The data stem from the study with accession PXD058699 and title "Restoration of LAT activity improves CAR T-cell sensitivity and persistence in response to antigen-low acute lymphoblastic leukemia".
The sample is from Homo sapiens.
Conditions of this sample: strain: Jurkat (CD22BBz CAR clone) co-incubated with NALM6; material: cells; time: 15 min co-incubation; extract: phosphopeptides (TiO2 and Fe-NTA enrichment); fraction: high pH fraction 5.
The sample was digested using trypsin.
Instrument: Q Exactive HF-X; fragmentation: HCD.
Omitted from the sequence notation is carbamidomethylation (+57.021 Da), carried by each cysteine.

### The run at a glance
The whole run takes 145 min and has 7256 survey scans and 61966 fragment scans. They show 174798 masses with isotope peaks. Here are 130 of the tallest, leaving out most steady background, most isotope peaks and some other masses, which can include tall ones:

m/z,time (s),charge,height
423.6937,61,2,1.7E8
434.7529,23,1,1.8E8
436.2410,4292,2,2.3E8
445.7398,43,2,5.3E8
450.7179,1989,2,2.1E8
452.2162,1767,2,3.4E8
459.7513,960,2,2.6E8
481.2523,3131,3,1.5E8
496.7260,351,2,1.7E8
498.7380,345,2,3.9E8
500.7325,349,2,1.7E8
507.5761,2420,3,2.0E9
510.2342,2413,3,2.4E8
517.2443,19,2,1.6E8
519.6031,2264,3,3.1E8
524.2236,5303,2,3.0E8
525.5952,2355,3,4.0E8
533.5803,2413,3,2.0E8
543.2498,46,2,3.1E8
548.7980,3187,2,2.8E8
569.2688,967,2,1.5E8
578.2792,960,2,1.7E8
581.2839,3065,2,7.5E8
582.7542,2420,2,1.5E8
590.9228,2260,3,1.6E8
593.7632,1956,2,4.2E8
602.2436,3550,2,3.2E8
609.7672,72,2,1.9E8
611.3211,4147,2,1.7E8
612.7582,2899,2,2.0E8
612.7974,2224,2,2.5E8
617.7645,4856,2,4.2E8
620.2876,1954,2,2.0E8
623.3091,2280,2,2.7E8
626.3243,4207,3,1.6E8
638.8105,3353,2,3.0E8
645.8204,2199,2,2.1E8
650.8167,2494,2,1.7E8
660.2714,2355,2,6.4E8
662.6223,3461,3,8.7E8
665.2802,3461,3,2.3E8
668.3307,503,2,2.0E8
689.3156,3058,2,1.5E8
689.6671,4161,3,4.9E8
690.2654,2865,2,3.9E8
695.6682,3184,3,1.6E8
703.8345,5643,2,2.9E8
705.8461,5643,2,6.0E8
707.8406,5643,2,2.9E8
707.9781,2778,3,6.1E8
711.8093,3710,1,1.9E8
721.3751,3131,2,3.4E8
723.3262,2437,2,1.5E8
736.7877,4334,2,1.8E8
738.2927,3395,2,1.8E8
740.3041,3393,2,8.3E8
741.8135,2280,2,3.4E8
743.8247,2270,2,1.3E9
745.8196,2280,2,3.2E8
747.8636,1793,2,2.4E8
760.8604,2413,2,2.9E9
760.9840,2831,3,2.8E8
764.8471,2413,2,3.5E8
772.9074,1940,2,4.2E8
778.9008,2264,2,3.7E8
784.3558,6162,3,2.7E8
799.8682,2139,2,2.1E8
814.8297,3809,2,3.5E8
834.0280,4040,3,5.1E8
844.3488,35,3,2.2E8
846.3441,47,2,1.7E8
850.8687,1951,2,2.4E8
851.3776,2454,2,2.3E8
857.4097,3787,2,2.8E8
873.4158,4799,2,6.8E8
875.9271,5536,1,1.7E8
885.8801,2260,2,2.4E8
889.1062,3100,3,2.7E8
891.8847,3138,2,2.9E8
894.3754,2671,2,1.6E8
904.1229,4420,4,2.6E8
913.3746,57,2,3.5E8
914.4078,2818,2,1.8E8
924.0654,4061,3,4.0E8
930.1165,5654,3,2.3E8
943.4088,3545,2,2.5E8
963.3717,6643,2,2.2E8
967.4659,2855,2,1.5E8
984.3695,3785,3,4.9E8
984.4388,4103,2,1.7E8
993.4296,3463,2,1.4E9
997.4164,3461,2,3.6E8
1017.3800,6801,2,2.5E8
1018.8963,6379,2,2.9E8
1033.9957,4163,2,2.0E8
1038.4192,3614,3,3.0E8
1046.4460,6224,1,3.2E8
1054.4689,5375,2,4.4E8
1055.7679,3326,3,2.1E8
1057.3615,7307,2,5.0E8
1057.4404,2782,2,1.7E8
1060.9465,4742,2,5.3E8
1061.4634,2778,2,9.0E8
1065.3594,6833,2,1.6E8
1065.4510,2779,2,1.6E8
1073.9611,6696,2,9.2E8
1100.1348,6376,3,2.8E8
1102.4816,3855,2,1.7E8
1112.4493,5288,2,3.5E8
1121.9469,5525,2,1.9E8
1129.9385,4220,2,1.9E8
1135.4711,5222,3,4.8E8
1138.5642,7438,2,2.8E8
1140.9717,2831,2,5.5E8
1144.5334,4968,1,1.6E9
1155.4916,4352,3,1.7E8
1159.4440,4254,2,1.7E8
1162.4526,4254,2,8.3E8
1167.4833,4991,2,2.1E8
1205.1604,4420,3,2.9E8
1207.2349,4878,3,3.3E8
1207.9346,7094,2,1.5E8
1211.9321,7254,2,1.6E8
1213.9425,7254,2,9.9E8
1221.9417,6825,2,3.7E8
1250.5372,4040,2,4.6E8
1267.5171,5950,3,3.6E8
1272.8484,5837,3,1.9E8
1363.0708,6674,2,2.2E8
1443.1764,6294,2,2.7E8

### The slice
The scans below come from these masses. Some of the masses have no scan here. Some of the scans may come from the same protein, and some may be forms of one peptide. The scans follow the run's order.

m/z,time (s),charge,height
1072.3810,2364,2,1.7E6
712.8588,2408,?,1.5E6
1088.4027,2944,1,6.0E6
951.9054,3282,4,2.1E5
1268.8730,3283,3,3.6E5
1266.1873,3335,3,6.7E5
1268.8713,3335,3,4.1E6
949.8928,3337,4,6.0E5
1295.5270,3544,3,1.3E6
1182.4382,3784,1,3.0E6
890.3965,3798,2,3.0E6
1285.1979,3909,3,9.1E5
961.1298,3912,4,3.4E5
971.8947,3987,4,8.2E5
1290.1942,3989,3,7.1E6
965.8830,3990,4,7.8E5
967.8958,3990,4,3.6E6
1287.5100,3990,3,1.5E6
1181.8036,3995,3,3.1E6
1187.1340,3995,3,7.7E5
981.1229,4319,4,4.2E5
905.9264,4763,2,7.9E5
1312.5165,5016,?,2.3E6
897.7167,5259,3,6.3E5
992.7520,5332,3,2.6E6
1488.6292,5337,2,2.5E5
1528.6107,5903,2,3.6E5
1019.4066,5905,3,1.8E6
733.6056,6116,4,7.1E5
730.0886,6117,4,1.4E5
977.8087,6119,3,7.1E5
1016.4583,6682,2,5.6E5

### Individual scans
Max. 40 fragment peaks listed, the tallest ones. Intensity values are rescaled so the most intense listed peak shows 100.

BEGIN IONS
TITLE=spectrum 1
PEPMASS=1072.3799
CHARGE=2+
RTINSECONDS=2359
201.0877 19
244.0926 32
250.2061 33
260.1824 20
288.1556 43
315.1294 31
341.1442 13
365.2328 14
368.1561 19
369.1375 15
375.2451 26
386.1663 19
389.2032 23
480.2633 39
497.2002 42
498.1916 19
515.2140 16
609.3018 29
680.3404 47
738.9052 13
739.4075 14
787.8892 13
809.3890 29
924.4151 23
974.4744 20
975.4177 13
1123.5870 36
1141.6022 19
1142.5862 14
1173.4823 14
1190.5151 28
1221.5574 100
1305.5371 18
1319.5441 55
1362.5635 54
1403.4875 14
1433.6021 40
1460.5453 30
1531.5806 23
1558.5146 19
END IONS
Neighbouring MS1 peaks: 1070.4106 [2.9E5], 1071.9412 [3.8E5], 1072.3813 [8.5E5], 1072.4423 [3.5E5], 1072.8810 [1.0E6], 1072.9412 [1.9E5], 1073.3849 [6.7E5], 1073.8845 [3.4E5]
Peptide matches:
#1 EAANEAGDS(+79.97)S(+79.97)QDEAEDDVK(+4.03): 0.99
Assigned peaks:
680.3404 y6
497.2002 b5-18
480.2633 y4
250.2061 y2
244.0926 internal NE
315.1294 internal ANE
1460.5453 y13-98
809.3890 y7
609.3018 y5
1531.5806 y14-98
924.4151 y8
1558.5146 y13
368.1561 b4-18
498.1916 b5-17
201.0877 b2
386.1663 b4
515.2140 b5
369.1375 b4-17
365.2328 y3

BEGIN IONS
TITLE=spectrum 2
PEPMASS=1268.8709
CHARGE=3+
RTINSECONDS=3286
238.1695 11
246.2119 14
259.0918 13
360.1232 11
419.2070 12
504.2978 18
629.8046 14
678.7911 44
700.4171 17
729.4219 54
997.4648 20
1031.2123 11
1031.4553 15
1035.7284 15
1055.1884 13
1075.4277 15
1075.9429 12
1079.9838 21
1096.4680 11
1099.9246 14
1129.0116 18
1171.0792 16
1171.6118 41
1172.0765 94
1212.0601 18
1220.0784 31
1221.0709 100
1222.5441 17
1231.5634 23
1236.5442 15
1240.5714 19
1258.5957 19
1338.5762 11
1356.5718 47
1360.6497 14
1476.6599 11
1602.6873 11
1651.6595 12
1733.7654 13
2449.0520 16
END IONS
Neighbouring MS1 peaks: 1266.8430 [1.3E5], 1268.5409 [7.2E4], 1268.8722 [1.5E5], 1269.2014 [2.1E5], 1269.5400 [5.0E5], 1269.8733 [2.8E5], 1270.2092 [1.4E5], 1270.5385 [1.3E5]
Peptide matches:
#1 IK(+4.03)EEPVSEEGEEDEEQEAEEEPM(+15.99)DTS(+79.97)PSGLHSK(+4.03): 0.85
Assigned peaks:
729.4219 y7
1356.5718 y12
678.7911 y12^2
997.4648 y9
1258.5957 y12-98
504.2978 b4
700.4171 b6
2449.0520 b21
1031.4553 b18^2
246.2119 b2
629.8046 y12-98^2
1360.6497 b12
1733.7654 b15
238.1695 y2
360.1232 internal PM(+15.99)D
1338.5762 y12-18

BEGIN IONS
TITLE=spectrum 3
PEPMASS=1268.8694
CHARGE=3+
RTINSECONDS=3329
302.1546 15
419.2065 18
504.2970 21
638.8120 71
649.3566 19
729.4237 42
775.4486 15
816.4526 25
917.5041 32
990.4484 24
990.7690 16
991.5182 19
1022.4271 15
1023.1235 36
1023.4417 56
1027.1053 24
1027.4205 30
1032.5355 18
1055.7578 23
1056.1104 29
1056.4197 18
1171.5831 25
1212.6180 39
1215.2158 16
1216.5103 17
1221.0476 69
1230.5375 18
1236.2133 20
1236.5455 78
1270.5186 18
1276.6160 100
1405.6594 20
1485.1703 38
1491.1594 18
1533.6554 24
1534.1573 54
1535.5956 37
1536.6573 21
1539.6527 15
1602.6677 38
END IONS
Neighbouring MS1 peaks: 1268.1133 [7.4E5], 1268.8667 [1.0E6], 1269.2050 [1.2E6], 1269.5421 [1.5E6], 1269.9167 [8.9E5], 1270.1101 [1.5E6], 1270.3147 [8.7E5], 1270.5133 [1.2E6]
Peptide matches:
#1 IK(+4.03)EEPVS(+79.97)EEGEEDEEQEAEEEPM(+15.99)DTSPSGLHSK(+4.03): 0.90
Assigned peaks:
1276.6160 y12
1236.5455 precursor-98^3 iso1
638.8120 y12^2
729.4237 y7
1212.6180 y12-64
917.5041 y9
816.4526 y8
504.2970 b4
1405.6594 y13
1236.2133 precursor-98^3
1032.5355 y10

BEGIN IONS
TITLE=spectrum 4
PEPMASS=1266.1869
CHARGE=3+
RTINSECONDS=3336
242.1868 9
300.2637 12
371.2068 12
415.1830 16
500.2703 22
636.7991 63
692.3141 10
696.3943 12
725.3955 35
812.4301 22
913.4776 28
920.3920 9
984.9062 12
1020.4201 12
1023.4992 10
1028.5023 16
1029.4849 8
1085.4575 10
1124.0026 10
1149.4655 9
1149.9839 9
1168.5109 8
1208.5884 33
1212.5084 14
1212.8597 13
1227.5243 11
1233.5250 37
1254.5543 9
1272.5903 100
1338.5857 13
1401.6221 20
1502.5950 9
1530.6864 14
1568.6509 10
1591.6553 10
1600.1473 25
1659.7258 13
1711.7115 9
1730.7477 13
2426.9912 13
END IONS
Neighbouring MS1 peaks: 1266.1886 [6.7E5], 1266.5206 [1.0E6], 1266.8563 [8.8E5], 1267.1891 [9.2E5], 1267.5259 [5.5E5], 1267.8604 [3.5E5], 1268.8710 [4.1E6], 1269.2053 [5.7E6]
Peptide matches:
#1 IKEEPVS(+79.97)EEGEEDEEQEAEEEPM(+15.99)DTSPSGLHSK: 0.99
Assigned peaks:
1272.5903 y12
636.7991 y12^2
1233.5250 precursor-98^3
725.3955 y7
1208.5884 y12-64
913.4776 y9
1600.1473 y29-98^2
812.4301 y8
500.2703 b4
1401.6221 y13
1028.5023 y10
1530.6864 y14
1730.7477 y16
1659.7258 y15
2426.9912 b21-98
984.9062 b17-98^2
696.3943 b6
371.2068 y3
1020.4201 b18-98^2
692.3141 y13-18^2
1023.4992 b9-98
1149.4655 b20-98^2
1711.7115 b15-98
242.1868 b2
920.3920 b16-98^2

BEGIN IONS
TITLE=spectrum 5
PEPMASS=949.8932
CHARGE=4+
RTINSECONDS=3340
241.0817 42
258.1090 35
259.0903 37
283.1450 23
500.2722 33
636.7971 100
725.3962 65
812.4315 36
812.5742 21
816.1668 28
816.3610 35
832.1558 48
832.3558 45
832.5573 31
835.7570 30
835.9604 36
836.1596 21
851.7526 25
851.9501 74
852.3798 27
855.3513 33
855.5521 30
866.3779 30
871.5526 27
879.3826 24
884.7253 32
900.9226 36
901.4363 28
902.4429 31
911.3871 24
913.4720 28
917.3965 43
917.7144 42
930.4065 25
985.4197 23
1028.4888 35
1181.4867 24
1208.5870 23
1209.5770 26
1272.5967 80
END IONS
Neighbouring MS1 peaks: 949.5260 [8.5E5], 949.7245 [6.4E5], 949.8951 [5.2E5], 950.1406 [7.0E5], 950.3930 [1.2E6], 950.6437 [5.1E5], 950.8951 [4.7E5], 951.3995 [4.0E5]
Same neutral mass as scan 4, at another charge and at about the same time. Recurring here: that scan's b4, y7, y8, y9, y10, y12 and y12^2.
Peptide matches:
#1 IKEEPVS(+79.97)EEGEEDEEQEAEEEPM(+15.99)DTSPSGLHSK: 0.90
Assigned peaks:
636.7971 y12^2
1272.5967 y12
725.3962 y7
812.4315 y8
1028.4888 y10
500.2722 b4
913.4720 y9
1209.5770 b11-98
930.4065 y17^2
985.4197 y18-18^2
1208.5870 y12-64

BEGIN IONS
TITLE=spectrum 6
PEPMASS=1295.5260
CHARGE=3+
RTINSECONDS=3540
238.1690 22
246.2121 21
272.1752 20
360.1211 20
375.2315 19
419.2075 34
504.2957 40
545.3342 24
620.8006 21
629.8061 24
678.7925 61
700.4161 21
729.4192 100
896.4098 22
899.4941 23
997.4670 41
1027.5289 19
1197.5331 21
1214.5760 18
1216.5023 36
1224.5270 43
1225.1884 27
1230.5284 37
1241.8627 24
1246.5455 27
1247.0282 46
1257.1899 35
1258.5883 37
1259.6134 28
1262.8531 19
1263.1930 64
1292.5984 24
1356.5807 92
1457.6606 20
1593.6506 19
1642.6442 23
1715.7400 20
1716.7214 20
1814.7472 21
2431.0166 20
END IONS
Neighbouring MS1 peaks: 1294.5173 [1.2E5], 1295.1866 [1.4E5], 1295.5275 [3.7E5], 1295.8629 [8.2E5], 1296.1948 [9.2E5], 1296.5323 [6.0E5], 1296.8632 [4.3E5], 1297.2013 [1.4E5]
Against scan 2, the neutral mass is about 79.97 Da heavier. The peaks in common include scan 2's b2, b4, b6, y2, y7, y9, y12 and y12^2.
Peptide matches:
#1 IK(+4.03)EEPVS(+79.97)EEGEEDEEQEAEEEPM(+15.99)DTS(+79.97)PSGLHSK(+4.03): 0.85
Assigned peaks:
729.4192 y7
1356.5807 y12
1263.1930 precursor-98^3 iso1
678.7925 y12^2
997.4670 y9
504.2957 b4
1258.5883 y12-98
545.3342 y5
629.8061 y12-98^2
899.4941 y9-98
238.1690 y2
896.4098 y8
246.2121 b2
700.4161 b6
1814.7472 y16
360.1211 internal PM(+15.99)D
1457.6606 b13-98
1715.7400 b15-98
2431.0166 b21-98
375.2315 y3
1027.5289 b9-98
1262.8531 precursor-98^3

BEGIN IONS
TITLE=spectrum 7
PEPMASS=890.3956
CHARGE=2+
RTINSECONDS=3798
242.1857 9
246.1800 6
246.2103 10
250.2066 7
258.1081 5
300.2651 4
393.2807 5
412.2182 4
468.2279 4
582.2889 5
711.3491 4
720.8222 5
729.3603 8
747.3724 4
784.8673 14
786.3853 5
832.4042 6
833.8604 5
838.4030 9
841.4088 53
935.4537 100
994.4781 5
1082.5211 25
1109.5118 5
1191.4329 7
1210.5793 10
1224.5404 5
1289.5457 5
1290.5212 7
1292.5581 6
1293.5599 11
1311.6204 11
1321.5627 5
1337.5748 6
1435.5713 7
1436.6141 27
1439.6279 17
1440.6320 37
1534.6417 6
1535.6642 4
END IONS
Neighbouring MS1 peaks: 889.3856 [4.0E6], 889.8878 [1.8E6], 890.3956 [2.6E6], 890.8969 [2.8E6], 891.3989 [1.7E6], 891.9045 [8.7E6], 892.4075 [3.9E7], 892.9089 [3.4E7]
Peptide matches:
#1 TSS(+79.97)LTQFPPSQSEER(+6.02): 0.40
#2 TS(+79.97)SLTQFPPSQSEER(+6.02): 0.25
#3 T(+79.97)SSLTQFPPSQSEER(+6.02): 0.20
Positional isomers that this scan does not fully resolve.
Assigned peaks under the best match:
935.4537 y8
841.4088 precursor-98^2
1082.5211 y9
1311.6204 y11
1210.5793 y10
838.4030 y7
258.1081 b3-98
468.2279 y8^2
747.3724 b7-98

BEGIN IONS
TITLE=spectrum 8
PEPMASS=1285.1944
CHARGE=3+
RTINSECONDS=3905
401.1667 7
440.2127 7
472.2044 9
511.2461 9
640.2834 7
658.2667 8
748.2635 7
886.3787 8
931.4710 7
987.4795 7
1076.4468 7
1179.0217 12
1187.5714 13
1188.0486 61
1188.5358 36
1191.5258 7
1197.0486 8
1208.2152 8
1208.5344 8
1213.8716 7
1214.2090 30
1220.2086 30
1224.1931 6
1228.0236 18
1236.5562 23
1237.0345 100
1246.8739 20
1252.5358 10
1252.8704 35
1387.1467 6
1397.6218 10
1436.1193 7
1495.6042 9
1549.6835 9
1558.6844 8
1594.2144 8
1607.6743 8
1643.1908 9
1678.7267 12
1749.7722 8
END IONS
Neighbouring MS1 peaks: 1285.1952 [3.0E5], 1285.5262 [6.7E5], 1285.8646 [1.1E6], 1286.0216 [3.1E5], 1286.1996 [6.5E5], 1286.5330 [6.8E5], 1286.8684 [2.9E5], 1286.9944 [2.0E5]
Peptide matches:
#1 SPSEAADEVCALEEK(+4.03)EPQK(+4.03)NES(+79.97)SNAS(+79.97)EEEACEK(+4.03): 0.40
#2 SPSEAADEVCALEEK(+4.03)EPQK(+4.03)NESS(+79.97)NAS(+79.97)EEEACEK(+4.03): 0.35
#3 SPSEAADEVCALEEK(+4.03)EPQK(+4.03)NES(+79.97)S(+79.97)NASEEEACEK(+4.03): 0.15
Positional isomers that this scan does not fully resolve.
Assigned peaks under the best match:
1252.8704 precursor-98^3 iso1
1252.5358 precursor-98^3
1549.6835 y26-98^2
472.2044 b5
511.2461 y4
1607.6743 b28^2
658.2667 b7
1558.6844 b28-98^2
1749.7722 b16
886.3787 b9
401.1667 b4
440.2127 y3
640.2834 y5

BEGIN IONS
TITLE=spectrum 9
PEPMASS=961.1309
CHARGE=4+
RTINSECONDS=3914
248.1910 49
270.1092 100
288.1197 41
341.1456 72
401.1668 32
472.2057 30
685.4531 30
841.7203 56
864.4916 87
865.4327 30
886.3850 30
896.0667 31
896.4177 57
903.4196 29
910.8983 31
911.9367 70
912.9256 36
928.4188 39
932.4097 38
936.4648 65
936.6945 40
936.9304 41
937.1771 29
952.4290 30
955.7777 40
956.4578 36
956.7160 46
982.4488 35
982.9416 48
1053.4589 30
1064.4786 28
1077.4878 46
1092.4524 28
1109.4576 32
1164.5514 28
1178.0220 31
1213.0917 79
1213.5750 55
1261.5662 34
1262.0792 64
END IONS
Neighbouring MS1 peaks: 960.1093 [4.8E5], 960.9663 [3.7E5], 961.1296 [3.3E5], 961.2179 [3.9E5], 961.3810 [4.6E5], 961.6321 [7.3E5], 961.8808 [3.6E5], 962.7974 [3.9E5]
Peptide matches:
#1 SPSEAADEVCALEEKEPQKNES(+79.97)SNAS(+79.97)EEEACEK: 0.25
#2 SPSEAADEVCALEEKEPQKNESS(+79.97)NAS(+79.97)EEEACEK: 0.20
#3 SPSEAADEVCALEEKEPQKNES(+79.97)S(+79.97)NASEEEACEK: 0.10
Positional isomers that this scan does not fully resolve.
Assigned peaks under the best match:
401.1668 b4
472.2057 b5
886.3850 b9

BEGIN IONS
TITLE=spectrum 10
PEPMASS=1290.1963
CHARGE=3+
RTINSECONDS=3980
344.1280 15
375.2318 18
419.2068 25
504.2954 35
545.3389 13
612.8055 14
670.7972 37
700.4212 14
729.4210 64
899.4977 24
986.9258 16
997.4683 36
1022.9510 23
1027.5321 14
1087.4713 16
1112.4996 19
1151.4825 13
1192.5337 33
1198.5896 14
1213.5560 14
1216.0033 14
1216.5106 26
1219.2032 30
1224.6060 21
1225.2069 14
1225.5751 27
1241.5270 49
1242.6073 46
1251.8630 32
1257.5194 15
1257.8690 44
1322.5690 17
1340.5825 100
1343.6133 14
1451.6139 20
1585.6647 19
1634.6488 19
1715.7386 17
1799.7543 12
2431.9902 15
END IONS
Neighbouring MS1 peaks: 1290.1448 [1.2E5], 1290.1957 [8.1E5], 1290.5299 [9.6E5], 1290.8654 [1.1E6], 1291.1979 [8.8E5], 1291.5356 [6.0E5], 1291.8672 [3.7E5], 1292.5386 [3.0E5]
Against scan 6, the neutral mass is about 15.99 Da lighter. Shared peaks include scan 6's b4, b6, y3, y5, y7 and y9. Shifted by that mass, divided by the ion's charge: scan 6's y12 to 1340.5825, y12^2 to 670.7972.
Peptide matches:
#1 IK(+4.03)EEPVS(+79.97)EEGEEDEEQEAEEEPMDTS(+79.97)PSGLHSK(+4.03): 0.85
Assigned peaks:
1340.5825 y12
729.4210 y7
1242.6073 y12-98
670.7972 y12^2
997.4683 y9
504.2954 b4
1216.5106 b21-98^2 iso1
899.4977 y9-98
1451.6139 y13-18
1112.4996 y10
375.2318 y3
1322.5690 y12-18
1715.7386 b15-98
986.9258 b17-98^2
344.1280 internal PMD
1257.5194 precursor-98^3
1027.5321 b9-98
700.4212 b6
1216.0033 b21-98^2
545.3389 y5
1151.4825 b20-98^2

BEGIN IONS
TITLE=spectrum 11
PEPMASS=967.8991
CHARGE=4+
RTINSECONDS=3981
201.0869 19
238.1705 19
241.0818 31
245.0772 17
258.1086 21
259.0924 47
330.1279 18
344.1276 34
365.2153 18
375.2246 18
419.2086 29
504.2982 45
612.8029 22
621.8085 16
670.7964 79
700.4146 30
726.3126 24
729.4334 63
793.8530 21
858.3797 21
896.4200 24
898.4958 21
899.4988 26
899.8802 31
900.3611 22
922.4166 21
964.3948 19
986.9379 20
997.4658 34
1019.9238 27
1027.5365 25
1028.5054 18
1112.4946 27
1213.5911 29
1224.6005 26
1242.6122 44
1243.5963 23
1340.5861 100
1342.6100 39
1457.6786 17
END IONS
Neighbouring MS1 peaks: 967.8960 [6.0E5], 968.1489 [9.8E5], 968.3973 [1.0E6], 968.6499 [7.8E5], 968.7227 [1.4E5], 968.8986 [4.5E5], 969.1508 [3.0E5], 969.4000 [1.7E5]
Same neutral mass as scan 10, in a different charge state and at about the same time. The peaks in common include that scan's b4, b6, y3, y9, y10, y12 and y12^2.
Peptide matches:
#1 IK(+4.03)EEPVS(+79.97)EEGEEDEEQEAEEEPMDTS(+79.97)PSGLHSK(+4.03): 0.95
Assigned peaks:
1340.5861 y12
670.7964 y12^2
259.0924 internal EE
504.2982 b4
1242.6122 y12-98
997.4658 y9
344.1276 internal PMD
899.8802 y16^2
241.0818 internal EE-18
700.4146 b6
1213.5911 b11-98
1019.9238 y18-17^2
1112.4946 y10
899.4988 y9-98
1027.5365 b9-98
896.4200 y8
726.3126 y13-18^2
858.3797 b15-98^2
793.8530 b14-98^2
258.1086 internal EQ
986.9379 b17-98^2
201.0869 internal EA
238.1705 y2
964.3948 y17^2
330.1279 internal EAE
365.2153 y7^2
375.2246 y3
245.0772 internal ED
621.8085 y12-98^2

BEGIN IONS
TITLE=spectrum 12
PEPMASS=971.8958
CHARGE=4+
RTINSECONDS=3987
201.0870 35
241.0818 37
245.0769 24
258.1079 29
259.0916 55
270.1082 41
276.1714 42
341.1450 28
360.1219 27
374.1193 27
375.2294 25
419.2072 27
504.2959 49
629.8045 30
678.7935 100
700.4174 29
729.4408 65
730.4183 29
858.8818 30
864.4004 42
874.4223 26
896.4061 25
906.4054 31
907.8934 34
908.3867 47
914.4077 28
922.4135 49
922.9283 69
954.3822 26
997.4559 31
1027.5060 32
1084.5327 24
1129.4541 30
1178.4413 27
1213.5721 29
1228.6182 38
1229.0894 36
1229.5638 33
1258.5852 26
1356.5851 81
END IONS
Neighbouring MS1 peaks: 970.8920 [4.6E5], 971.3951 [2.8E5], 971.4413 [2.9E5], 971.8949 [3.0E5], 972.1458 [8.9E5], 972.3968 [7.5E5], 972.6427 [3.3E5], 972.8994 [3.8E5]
The same neutral mass as scan 6, at another charge, but 7 min later. The peaks in common include that scan's b4, b6, y3, y8, y9, y12 and y12^2.
Peptide matches:
#1 IK(+4.03)EEPVS(+79.97)EEGEEDEEQEAEEEPM(+15.99)DTS(+79.97)PSGLHSK(+4.03): 0.55
#2 IK(+4.03)EEPVS(+79.97)EEGEEDEEQEAEEEPM(+15.99)DTSPS(+79.97)GLHSK(+4.03): 0.25
#3 IK(+4.03)EEPVS(+79.97)EEGEEDEEQEAEEEPM(+15.99)DT(+79.97)SPSGLHSK(+4.03): 0.05
Positional isomers that this scan does not fully resolve.
Assigned peaks under the best match:
678.7935 y12^2
1356.5851 y12
922.4135 b16-98^2
504.2959 b4
907.8934 y16^2
1027.5060 b9-98
997.4559 y9
629.8045 y12-98^2
858.8818 y16-98^2
700.4174 b6
1213.5721 b11-98
374.1193 internal EED
360.1219 internal PM(+15.99)D
1258.5852 y12-98
375.2294 y3
896.4061 y8
1084.5327 b10-98

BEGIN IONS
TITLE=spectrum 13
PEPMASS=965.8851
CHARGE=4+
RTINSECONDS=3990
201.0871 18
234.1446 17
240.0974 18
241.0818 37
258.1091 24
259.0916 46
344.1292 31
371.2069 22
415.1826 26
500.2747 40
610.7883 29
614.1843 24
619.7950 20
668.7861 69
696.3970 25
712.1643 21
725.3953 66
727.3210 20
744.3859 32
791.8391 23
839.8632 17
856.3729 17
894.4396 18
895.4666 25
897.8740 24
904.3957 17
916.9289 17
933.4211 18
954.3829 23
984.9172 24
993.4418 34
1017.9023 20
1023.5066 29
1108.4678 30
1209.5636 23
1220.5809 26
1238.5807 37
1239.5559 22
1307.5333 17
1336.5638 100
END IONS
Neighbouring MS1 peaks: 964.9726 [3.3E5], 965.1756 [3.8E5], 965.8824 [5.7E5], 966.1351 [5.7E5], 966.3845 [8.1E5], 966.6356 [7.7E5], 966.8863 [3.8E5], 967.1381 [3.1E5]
Compared with scan 5, this peptide measures about 63.97 Da heavier. The peaks in common include scan 5's b4 and y7. Shifted by that mass, divided by the ion's charge: that scan's y12 to 1336.5638, y12^2 to 668.7861.
Peptide matches:
#1 IKEEPVS(+79.97)EEGEEDEEQEAEEEPMDTS(+79.97)PSGLHSK: 0.85
#2 IKEEPVS(+79.97)EEGEEDEEQEAEEEPMDT(+79.97)SPSGLHSK: 0.05
Positional isomers that this scan does not fully resolve.
Assigned peaks under the best match:
1336.5638 y12
668.7861 y12^2
725.3953 y7
259.0916 internal EE
500.2747 b4
1238.5807 y12-98
241.0818 internal EE-18
993.4418 y9
344.1292 internal PMD
1108.4678 y10
1023.5066 b9-98
895.4666 y9-98
696.3970 b6
258.1091 internal EQ
897.8740 y16^2
984.9172 b17-98^2
791.8391 b14-98^2
1209.5636 b11-98
371.2069 y3
1017.9023 y18-17^2
727.3210 b13-98^2
619.7950 y12-98^2
894.4396 b8-98
240.0974 internal EQ-18
201.0871 internal EA
234.1446 y2
856.3729 b15-98^2
1307.5333 b11

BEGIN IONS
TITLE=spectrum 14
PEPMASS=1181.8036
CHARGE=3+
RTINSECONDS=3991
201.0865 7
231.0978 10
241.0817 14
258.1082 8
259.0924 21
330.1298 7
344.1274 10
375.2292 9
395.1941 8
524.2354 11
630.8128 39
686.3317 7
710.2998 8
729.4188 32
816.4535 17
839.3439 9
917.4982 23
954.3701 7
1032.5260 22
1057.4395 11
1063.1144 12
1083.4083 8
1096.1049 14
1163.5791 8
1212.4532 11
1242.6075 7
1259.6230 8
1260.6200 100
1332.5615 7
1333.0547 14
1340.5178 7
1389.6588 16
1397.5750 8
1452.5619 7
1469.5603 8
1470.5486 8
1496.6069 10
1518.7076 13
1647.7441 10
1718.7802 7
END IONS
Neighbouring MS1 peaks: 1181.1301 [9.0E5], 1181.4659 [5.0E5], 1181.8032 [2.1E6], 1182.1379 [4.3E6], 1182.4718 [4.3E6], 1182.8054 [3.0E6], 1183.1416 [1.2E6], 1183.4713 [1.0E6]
Relative to scan 3, this peptide measures about 261.20 Da lighter. Recurring here: scan 3's y7, y8, y9 and y10.
Peptide matches:
#1 EEPVS(+79.97)EEGEEDEEQEAEEEPMDTSPSGLHSK(+4.03): 0.99
Assigned peaks:
1260.6200 y12
630.8128 y12^2
729.4188 y7
917.4982 y9
1032.5260 y10
259.0924 b2
816.4535 y8
1389.6588 y13
1333.0547 y24^2 iso1
241.0817 b2-18
1518.7076 y14
524.2354 b5-98
1212.4532 b11-98
1647.7441 y15
344.1274 internal PMD
231.0978 a2
839.3439 b8-98
375.2292 y3
258.1082 internal EQ
1470.5486 b13-98
1332.5615 y24^2
201.0865 internal EA
1718.7802 y16
330.1298 internal EAE
686.3317 y13-18^2
1242.6075 y12-18

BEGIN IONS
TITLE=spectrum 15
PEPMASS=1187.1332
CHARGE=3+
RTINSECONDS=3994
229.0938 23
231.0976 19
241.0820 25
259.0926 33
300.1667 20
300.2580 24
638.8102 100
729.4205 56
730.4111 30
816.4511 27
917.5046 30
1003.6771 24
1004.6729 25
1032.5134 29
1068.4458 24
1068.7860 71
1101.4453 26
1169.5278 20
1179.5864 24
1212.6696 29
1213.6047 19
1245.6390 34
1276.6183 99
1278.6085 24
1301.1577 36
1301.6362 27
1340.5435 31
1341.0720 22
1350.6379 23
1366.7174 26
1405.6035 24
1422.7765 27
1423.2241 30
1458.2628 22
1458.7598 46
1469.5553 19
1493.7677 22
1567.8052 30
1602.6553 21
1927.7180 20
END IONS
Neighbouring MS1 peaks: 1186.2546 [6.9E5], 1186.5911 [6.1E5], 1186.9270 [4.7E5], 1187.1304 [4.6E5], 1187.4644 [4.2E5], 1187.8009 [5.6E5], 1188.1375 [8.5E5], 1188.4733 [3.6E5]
Relative to scan 14, the neutral mass is about 15.99 Da heavier. Shared peaks include that scan's b2, y7, y8, y9 and y10. Moved by the same mass, divided by the ion's charge: that scan's y12 to 1276.6183, y12^2 to 638.8102, y24^2 to 1340.5435.
Peptide matches:
#1 EEPVS(+79.97)EEGEEDEEQEAEEEPM(+15.99)DTSPSGLHSK(+4.03): 0.90
Assigned peaks:
638.8102 y12^2
1276.6183 y12
729.4205 y7
259.0926 b2
1340.5435 y24^2
917.5046 y9
1032.5134 y10
816.4511 y8
241.0820 b2-18
1602.6553 y28^2
1927.7180 b17-98
231.0976 a2

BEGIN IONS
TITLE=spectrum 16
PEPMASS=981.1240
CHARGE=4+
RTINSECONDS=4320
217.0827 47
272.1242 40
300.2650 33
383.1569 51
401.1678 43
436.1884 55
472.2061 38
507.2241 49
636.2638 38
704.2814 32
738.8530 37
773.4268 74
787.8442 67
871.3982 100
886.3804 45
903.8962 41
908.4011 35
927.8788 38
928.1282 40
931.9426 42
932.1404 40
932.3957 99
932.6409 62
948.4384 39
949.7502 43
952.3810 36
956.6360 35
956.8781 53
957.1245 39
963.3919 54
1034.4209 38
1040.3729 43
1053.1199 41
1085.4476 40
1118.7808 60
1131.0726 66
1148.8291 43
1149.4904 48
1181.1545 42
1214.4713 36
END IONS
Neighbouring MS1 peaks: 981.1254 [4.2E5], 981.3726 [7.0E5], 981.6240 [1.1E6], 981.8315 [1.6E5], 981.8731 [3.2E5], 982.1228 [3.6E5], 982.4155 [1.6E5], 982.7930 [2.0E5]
Peptide matches:
#1 SPSEAADEVCALEEKEPQKNES(+79.97)S(+79.97)NAS(+79.97)EEEACEK: 0.70
Assigned peaks:
436.1884 y3
383.1569 y6^2
507.2241 y4
886.3804 b9
401.1678 b4
272.1242 b3
636.2638 y5
472.2061 b5
1034.4209 y9-98
956.6360 precursor-98^4

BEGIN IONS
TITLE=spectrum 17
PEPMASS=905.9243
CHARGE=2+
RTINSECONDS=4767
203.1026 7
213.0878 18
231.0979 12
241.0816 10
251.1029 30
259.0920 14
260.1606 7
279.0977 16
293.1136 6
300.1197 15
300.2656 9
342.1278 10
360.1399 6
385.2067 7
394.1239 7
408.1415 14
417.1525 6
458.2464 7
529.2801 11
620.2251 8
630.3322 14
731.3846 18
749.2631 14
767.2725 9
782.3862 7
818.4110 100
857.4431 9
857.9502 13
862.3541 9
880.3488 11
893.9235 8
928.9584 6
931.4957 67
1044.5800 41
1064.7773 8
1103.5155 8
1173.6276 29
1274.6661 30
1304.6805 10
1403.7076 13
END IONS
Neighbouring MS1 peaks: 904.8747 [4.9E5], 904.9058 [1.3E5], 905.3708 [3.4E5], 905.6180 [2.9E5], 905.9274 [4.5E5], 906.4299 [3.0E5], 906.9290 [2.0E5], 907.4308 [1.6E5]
Peptide matches:
#1 DYEETELISTTANYR(+6.02): 0.99
Assigned peaks:
818.4110 y7
931.4957 y8
1044.5800 y9
1274.6661 y11
251.1029 a2
1173.6276 y10
213.0878 internal ET-18
731.3846 y6
279.0977 b2
408.1415 b3
630.3322 y5
749.2631 b6-18
259.0920 internal EE
1403.7076 y12
231.0979 internal ET
529.2801 y4
880.3488 b7
342.1278 internal EET-18
241.0816 internal EE-18
862.3541 b7-18
767.2725 b6
620.2251 b5-18
203.1026 internal TT
458.2464 y3
293.1136 internal YE
360.1399 internal EET

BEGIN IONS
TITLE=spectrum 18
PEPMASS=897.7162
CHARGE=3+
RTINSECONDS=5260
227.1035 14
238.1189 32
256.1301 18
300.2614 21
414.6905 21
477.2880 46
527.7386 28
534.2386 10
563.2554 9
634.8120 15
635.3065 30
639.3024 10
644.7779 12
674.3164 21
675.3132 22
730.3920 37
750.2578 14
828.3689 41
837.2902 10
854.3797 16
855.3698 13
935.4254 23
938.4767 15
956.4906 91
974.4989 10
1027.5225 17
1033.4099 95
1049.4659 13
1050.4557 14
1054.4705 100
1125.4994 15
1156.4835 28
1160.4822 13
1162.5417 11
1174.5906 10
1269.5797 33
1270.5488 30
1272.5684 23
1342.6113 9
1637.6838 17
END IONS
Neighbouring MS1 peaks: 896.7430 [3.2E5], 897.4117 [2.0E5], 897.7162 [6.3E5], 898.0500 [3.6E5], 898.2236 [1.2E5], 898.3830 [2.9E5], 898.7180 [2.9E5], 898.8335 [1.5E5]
Peptide matches:
#1 SR(+6.02)S(+79.97)AM(+15.99)DSPVPASMFAPEPSS(+79.97)PGAAR(+6.02): 0.45
#2 S(+79.97)R(+6.02)SAM(+15.99)DSPVPASMFAPEPSS(+79.97)PGAAR(+6.02): 0.20
#3 SR(+6.02)SAM(+15.99)DS(+79.97)PVPASMFAPEPSS(+79.97)PGAAR(+6.02): 0.10
#4 SR(+6.02)S(+79.97)AM(+15.99)DSPVPASMFAPEPS(+79.97)SPGAAR(+6.02): 0.05
Positional isomers that this scan does not fully resolve.
Assigned peaks under the best match:
1054.4705 y10
1033.4099 b9
956.4906 y10-98
477.2880 y5
828.3689 y8
730.3920 y8-98
238.1189 internal PAS-18
527.7386 y10^2
935.4254 b9-98
1272.5684 y12
414.6905 y8^2
256.1301 internal PAS
1637.6838 b15
1027.5225 y11-98
1125.4994 y11
227.1035 internal PE
750.2578 b6
644.7779 b12^2
1174.5906 y12-98
534.2386 internal PASMF
837.2902 b7
563.2554 y11^2

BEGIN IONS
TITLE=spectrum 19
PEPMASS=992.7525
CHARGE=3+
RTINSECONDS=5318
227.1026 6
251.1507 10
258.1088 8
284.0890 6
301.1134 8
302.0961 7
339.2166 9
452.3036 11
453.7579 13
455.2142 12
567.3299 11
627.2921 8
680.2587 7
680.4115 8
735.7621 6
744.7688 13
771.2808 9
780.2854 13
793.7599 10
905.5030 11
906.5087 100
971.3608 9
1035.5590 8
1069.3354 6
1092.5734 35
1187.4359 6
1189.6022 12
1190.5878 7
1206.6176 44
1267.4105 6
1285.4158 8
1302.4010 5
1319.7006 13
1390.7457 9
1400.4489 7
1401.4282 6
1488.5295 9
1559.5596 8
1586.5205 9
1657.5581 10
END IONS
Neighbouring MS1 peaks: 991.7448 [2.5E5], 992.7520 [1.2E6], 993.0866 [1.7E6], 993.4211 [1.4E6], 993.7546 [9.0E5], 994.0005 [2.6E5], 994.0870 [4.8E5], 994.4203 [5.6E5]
Peptide matches:
#1 LHGGFDS(+79.97)DCSEDGEALNGEPELDLTSK(+4.03): 0.90
#2 LHGGFDSDCS(+79.97)EDGEALNGEPELDLTSK(+4.03): 0.10
Positional isomers that this scan does not fully resolve.
Assigned peaks under the best match:
906.5087 y8
1206.6176 y11
1092.5734 y10
780.2854 b15-98^2
744.7688 b14-98^2
1319.7006 y12
453.7579 y8^2
455.2142 internal PELD
1189.6022 y11-17
452.3036 y4
567.3299 y5
251.1507 b2
793.7599 b14^2
1657.5581 b15
339.2166 y3
1488.5295 b14-98
1390.7457 y13
971.3608 b18^2
1586.5205 b14
1285.4158 b11
258.1088 internal GEA
680.4115 y6
1035.5590 y9
1559.5596 b15-98
301.1134 internal NGE
627.2921 b6
1400.4489 b12
680.2587 b13-98^2
302.0961 internal EDG
1187.4359 b11-98
1069.3354 b9
227.1026 internal EP
284.0890 internal EDG-18
1267.4105 b11-18

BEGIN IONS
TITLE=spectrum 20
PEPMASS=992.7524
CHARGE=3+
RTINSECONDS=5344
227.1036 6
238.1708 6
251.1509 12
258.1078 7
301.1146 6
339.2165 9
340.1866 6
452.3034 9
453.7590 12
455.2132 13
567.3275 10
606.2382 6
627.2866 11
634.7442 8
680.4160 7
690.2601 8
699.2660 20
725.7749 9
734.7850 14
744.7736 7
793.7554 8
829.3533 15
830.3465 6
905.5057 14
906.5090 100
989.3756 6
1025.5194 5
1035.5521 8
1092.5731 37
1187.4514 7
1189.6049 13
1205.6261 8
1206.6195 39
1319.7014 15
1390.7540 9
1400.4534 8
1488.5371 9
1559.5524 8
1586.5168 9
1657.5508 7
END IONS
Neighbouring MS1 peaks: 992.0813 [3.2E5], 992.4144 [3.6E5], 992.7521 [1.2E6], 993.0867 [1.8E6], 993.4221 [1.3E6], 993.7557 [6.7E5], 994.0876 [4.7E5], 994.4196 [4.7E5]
Same precursor as scan 19 and at about the same time. A modification may sit on another residue here, which would move the fragments between the two sites. The peaks in common include that scan's y6, y8, y8^2, y9, y10, y11, y12 and y13.
Peptide matches:
#1 LHGGFDSDCS(+79.97)EDGEALNGEPELDLTSK(+4.03): 0.98
Assigned peaks:
906.5090 y8
1206.6195 y11
1092.5731 y10
829.3533 b8
1319.7014 y12
455.2132 internal PELD
1189.6049 y11-17
453.7590 y8^2
251.1509 b2
627.2866 b6
567.3275 y5
1586.5168 b14
1390.7540 y13
452.3034 y4
1488.5371 b14-98
339.2165 y3
793.7554 b14^2
1035.5521 y9
1400.4534 b12
258.1078 internal GEA
680.4160 y6
744.7736 b14-98^2
1657.5508 b15
1187.4514 b11-98
227.1036 internal EP
301.1146 internal NGE
340.1866 internal PEL
238.1708 y2
989.3756 b9

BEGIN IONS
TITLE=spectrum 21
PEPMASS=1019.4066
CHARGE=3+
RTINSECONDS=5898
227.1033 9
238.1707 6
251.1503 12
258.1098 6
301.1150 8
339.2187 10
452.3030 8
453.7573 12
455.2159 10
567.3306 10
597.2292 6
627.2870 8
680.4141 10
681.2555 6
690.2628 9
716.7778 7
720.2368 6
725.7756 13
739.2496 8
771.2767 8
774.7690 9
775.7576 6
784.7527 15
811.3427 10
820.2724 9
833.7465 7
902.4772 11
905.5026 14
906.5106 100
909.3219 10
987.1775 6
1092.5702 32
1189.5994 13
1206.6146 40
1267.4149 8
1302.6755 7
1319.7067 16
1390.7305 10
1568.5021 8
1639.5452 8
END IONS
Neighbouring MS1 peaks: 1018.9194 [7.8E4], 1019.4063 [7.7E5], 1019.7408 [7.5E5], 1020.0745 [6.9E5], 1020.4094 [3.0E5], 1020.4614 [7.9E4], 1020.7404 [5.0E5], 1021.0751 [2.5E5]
Compared with scan 19, this peptide measures about 79.96 Da heavier. Recurring here: scan 19's y5, y6, y8, y8^2, y10, y11, y12 and y13. Shifted by that mass, divided by the ion's charge: scan 19's b14^2 to 833.7465.
Peptide matches:
#1 LHGGFDS(+79.97)DCS(+79.97)EDGEALNGEPELDLTSK(+4.03): 0.99
Assigned peaks:
906.5106 y8
1206.6146 y11
1092.5702 y10
1319.7067 y12
784.7527 b14-98^2
1189.5994 y11-17
251.1503 b2
453.7573 y8^2
567.3306 y5
339.2187 y3
811.3427 b8-98
455.2159 internal PELD
1390.7305 y13
680.4141 y6
909.3219 b8
820.2724 b15-98^2
227.1033 internal EP
452.3030 y4
1267.4149 b11-98
1568.5021 b14-98
301.1150 internal NGE
627.2870 b6
1639.5452 b15-98
833.7465 b14^2
1302.6755 y12-17
720.2368 b13-98^2
258.1098 internal GEA
238.1707 y2

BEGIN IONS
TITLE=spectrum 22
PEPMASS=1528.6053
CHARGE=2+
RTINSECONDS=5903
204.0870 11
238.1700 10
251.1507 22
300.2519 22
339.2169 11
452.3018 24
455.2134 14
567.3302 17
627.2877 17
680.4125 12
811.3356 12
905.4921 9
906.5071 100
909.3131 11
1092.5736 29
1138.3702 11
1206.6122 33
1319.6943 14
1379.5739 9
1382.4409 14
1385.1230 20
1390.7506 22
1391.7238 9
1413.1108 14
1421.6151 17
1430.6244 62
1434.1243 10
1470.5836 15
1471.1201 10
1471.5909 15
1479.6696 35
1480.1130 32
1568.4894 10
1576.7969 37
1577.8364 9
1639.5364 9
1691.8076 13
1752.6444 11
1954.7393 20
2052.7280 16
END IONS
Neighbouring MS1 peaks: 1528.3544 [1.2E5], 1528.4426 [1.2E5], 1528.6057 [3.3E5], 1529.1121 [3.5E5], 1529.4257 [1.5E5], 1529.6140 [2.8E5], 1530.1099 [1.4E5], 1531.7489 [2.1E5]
Same neutral mass as scan 21, in a different charge state and at about the same time. The peaks in common include scan 21's y3, y4, y5, y6, y8, y10, y11 and y12.
Peptide matches:
#1 LHGGFDS(+79.97)DCS(+79.97)EDGEALNGEPELDLTSK(+4.03): 0.99
Assigned peaks:
906.5071 y8
1576.7969 y15
1206.6122 y11
1092.5736 y10
452.3018 y4
251.1507 b2
627.2877 b6
567.3302 y5
2052.7280 b19-98
1382.4409 b12-98
1319.6943 y12
455.2134 internal PELD
680.4125 y6
811.3356 b8-98
339.2169 y3
909.3131 b8
1138.3702 b10-98
238.1700 y2
1568.4894 b14-98
1639.5364 b15-98

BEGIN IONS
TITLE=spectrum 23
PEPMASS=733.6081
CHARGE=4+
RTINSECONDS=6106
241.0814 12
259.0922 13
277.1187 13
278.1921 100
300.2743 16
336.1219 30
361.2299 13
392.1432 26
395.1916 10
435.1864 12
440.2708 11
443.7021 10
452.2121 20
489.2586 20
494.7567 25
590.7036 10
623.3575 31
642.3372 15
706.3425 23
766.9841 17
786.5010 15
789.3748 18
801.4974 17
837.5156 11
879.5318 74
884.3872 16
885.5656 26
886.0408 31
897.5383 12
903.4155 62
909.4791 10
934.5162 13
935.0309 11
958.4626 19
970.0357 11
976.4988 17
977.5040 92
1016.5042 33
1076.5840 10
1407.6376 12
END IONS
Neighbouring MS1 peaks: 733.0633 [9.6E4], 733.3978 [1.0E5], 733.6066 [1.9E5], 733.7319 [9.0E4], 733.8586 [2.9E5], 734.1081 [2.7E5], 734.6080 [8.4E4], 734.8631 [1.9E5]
Peptide matches:
#1 K(+4.03)PPEADM(+15.99)NIFEDIGDYVPSTTK(+4.03)T(+79.97)PR(+6.02): 0.85
Assigned peaks:
278.1921 y2
977.5040 y8
879.5318 y8-98
903.4155 b8
1016.5042 b9
336.1219 internal GDY
392.1432 internal FED
706.3425 y12^2
489.2586 y8^2
452.2121 b8^2
958.4626 y16^2
789.3748 b7
642.3372 b6
361.2299 y3-98
277.1187 internal FE
1407.6376 b12
435.1864 internal GDYV
440.2708 y8-98^2
443.7021 b8-17^2
1076.5840 y9
395.1916 b7^2
909.4791 y16-98^2

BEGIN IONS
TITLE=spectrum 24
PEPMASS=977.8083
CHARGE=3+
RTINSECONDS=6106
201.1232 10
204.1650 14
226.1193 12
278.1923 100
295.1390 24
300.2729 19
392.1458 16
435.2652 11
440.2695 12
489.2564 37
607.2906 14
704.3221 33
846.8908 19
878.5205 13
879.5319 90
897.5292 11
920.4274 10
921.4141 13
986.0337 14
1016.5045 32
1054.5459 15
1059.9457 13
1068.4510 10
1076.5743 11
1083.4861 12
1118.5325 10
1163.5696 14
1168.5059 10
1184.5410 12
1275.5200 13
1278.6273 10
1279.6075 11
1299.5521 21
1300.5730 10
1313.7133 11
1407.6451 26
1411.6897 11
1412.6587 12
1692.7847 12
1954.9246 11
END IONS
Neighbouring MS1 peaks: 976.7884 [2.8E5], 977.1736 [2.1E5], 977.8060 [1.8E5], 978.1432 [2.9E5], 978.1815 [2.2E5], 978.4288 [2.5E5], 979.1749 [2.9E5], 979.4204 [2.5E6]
Same neutral mass as scan 23, in a different charge state and at about the same time. The peaks in common include that scan's b9, b12, y2, y8^2 and y9.
Peptide matches:
#1 K(+4.03)PPEADM(+15.99)NIFEDIGDYVPSTTK(+4.03)T(+79.97)PR(+6.02): 0.55
#2 K(+4.03)PPEADM(+15.99)NIFEDIGDYVPS(+79.97)TTK(+4.03)TPR(+6.02): 0.20
Positional isomers that this scan does not fully resolve.
Assigned peaks under the best match:
278.1923 y2
879.5319 y8-98
489.2564 y8^2
704.3221 b12^2
1016.5045 b9
1407.6451 b12
846.8908 b15^2
392.1458 internal FED
1163.5696 b10
440.2695 y8-98^2
1692.7847 b15
1313.7133 y12-98
1076.5743 y9
1954.9246 b17
1411.6897 y12
1278.6273 b23-98^2

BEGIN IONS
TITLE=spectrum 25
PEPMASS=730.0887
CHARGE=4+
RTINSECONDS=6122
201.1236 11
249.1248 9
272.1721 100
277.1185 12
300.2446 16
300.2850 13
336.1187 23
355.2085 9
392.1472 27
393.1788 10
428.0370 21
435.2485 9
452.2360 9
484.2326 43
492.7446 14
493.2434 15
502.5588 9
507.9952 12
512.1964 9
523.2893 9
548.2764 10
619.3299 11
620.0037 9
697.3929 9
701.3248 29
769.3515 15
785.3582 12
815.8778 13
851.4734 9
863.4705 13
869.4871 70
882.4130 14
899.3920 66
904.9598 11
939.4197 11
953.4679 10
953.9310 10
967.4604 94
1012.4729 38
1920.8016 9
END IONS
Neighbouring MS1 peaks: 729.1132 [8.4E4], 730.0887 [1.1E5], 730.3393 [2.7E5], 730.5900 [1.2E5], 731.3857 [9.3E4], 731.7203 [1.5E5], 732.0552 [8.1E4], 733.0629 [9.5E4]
Peptide matches:
#1 KPPEADM(+15.99)NIFEDIGDYVPSTTKT(+79.97)PR: 0.80
Assigned peaks:
272.1721 y2
967.4604 y8
869.4871 y8-98
899.3920 b8
484.2326 y8^2
1012.4729 b9
701.3248 y12^2
392.1472 internal FED
336.1187 internal GDY
277.1185 internal FE
785.3582 b7
393.1788 b7^2
435.2485 y8-98^2
523.2893 b5
249.1248 internal FE-28
355.2085 y3-98

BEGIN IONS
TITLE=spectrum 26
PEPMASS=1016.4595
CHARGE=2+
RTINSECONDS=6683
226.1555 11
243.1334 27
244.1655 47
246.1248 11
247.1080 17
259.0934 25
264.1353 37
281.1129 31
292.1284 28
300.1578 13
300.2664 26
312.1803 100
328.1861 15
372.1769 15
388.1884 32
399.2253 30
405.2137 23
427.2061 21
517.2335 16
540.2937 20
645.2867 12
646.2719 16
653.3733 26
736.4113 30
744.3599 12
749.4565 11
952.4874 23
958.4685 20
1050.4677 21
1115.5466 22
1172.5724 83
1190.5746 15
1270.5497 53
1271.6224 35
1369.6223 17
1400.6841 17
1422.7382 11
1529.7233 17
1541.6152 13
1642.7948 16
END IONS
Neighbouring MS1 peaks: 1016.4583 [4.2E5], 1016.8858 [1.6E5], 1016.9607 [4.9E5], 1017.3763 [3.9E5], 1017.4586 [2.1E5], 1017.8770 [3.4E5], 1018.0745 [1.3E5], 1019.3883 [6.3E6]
Peptide matches:
#1 QYLEEVGYTDT(+79.97)ILDMR(+6.02): 0.95
Assigned peaks:
312.1803 y2
1172.5724 y10-98
1270.5497 y10
264.1353 a2
1271.6224 y11-98
388.1884 b3-17
736.4113 y6-98
292.1284 b2
243.1334 internal LE
653.3733 y5
259.0934 internal EE
952.4874 y8-98
405.2137 b3
1115.5466 y9-98
427.2061 y3
1050.4677 y8
540.2937 y4
1529.7233 y13-98
1400.6841 y12-98
1369.6223 y11
1642.7948 y14-98
517.2335 b4-17
646.2719 b5-17
372.1769 internal LEE
744.3599 b6-18
645.2867 b5-18

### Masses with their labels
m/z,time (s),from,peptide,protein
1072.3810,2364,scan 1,EAANEAGDS(+79.97)S(+79.97)QDEAEDDVK(+4.03),POLR3E
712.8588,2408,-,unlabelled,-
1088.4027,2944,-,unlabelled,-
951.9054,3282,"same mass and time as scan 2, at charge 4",IK(+4.03)EEPVSEEGEEDEEQEAEEEPM(+15.99)DTS(+79.97)PSGLHSK(+4.03),POLR3E
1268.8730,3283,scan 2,IK(+4.03)EEPVSEEGEEDEEQEAEEEPM(+15.99)DTS(+79.97)PSGLHSK(+4.03),POLR3E
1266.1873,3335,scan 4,IKEEPVS(+79.97)EEGEEDEEQEAEEEPM(+15.99)DTSPSGLHSK,POLR3E
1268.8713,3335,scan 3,IK(+4.03)EEPVS(+79.97)EEGEEDEEQEAEEEPM(+15.99)DTSPSGLHSK(+4.03),POLR3E
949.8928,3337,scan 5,IKEEPVS(+79.97)EEGEEDEEQEAEEEPM(+15.99)DTSPSGLHSK,POLR3E
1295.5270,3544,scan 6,IK(+4.03)EEPVS(+79.97)EEGEEDEEQEAEEEPM(+15.99)DTS(+79.97)PSGLHSK(+4.03),POLR3E
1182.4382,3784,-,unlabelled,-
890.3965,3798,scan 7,TSS(+79.97)LTQFPPSQSEER(+6.02) (site uncertain),RANBP3
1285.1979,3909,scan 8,SPSEAADEVCALEEK(+4.03)EPQK(+4.03)NES(+79.97)SNAS(+79.97)EEEACEK(+4.03) (site uncertain),RANBP3
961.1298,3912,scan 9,SPSEAADEVCALEEKEPQKNES(+79.97)SNAS(+79.97)EEEACEK (only a guess),"RANBP3, if the peptide is right"
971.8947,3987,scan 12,IK(+4.03)EEPVS(+79.97)EEGEEDEEQEAEEEPM(+15.99)DTS(+79.97)PSGLHSK(+4.03) (site uncertain),POLR3E
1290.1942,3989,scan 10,IK(+4.03)EEPVS(+79.97)EEGEEDEEQEAEEEPMDTS(+79.97)PSGLHSK(+4.03),POLR3E
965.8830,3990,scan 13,IKEEPVS(+79.97)EEGEEDEEQEAEEEPMDTS(+79.97)PSGLHSK (site uncertain),POLR3E
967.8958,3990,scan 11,IK(+4.03)EEPVS(+79.97)EEGEEDEEQEAEEEPMDTS(+79.97)PSGLHSK(+4.03),POLR3E
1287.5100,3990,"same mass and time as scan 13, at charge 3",IKEEPVS(+79.97)EEGEEDEEQEAEEEPMDTS(+79.97)PSGLHSK (site uncertain),POLR3E
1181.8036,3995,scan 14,EEPVS(+79.97)EEGEEDEEQEAEEEPMDTSPSGLHSK(+4.03),POLR3E
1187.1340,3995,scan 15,EEPVS(+79.97)EEGEEDEEQEAEEEPM(+15.99)DTSPSGLHSK(+4.03),POLR3E
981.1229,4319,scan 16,SPSEAADEVCALEEKEPQKNES(+79.97)S(+79.97)NAS(+79.97)EEEACEK (uncertain),"RANBP3, if the peptide is right"
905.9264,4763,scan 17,DYEETELISTTANYR(+6.02),IK
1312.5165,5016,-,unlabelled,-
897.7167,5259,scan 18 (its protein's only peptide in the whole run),SR(+6.02)S(+79.97)AM(+15.99)DSPVPASMFAPEPSS(+79.97)PGAAR(+6.02) (site uncertain),GTPBP1 (rests on one peptide)
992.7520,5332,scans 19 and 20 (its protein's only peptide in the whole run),LHGGFDSDCS(+79.97)EDGEALNGEPELDLTSK(+4.03),GTPBP1 (rests on one peptide)
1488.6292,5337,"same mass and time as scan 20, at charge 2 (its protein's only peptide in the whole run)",LHGGFDSDCS(+79.97)EDGEALNGEPELDLTSK(+4.03),GTPBP1 (rests on one peptide)
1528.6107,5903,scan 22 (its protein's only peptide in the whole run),LHGGFDS(+79.97)DCS(+79.97)EDGEALNGEPELDLTSK(+4.03),GTPBP1 (rests on one peptide)
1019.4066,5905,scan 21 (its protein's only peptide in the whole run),LHGGFDS(+79.97)DCS(+79.97)EDGEALNGEPELDLTSK(+4.03),GTPBP1 (rests on one peptide)
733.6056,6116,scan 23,K(+4.03)PPEADM(+15.99)NIFEDIGDYVPSTTK(+4.03)T(+79.97)PR(+6.02),IK
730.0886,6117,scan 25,KPPEADM(+15.99)NIFEDIGDYVPSTTKT(+79.97)PR (uncertain),"IK, if the peptide is right"
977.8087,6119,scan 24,K(+4.03)PPEADM(+15.99)NIFEDIGDYVPSTTK(+4.03)T(+79.97)PR(+6.02) (uncertain),"IK, if the peptide is right"
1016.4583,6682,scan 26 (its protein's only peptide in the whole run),QYLEEVGYTDT(+79.97)ILDMR(+6.02),STRN4 (rests on one peptide)

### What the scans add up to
- Scans 1, 2, 3, 4, 5, 6, 10, 11, 12, 13, 14 and 15: 3 peptides of DNA-directed RNA polymerase III subunit RPC5 (POLR3E, Q9NVU0). These scans cover residues 153-171 and 497-529 of its 708 residues.
- Scans 7 and 8: 2 peptides of Ran-binding protein 3 (RANBP3, Q9H6Z4). These scans cover residues 124-138 and 219-251 of its 567 residues. Scans 9 and 16 may belong here too.
- Scans 17 and 23: 2 peptides of Protein Red (IK, Q13123). These scans cover residues 113-127 and 310-334 of its 557 residues. Scans 24 and 25 may belong here too.
- Scans 18, 19, 20, 21 and 22: 2 peptides of GTP-binding protein 1 (GTPBP1, O00178). These scans cover residues 6-30 and 38-64 of its 669 residues.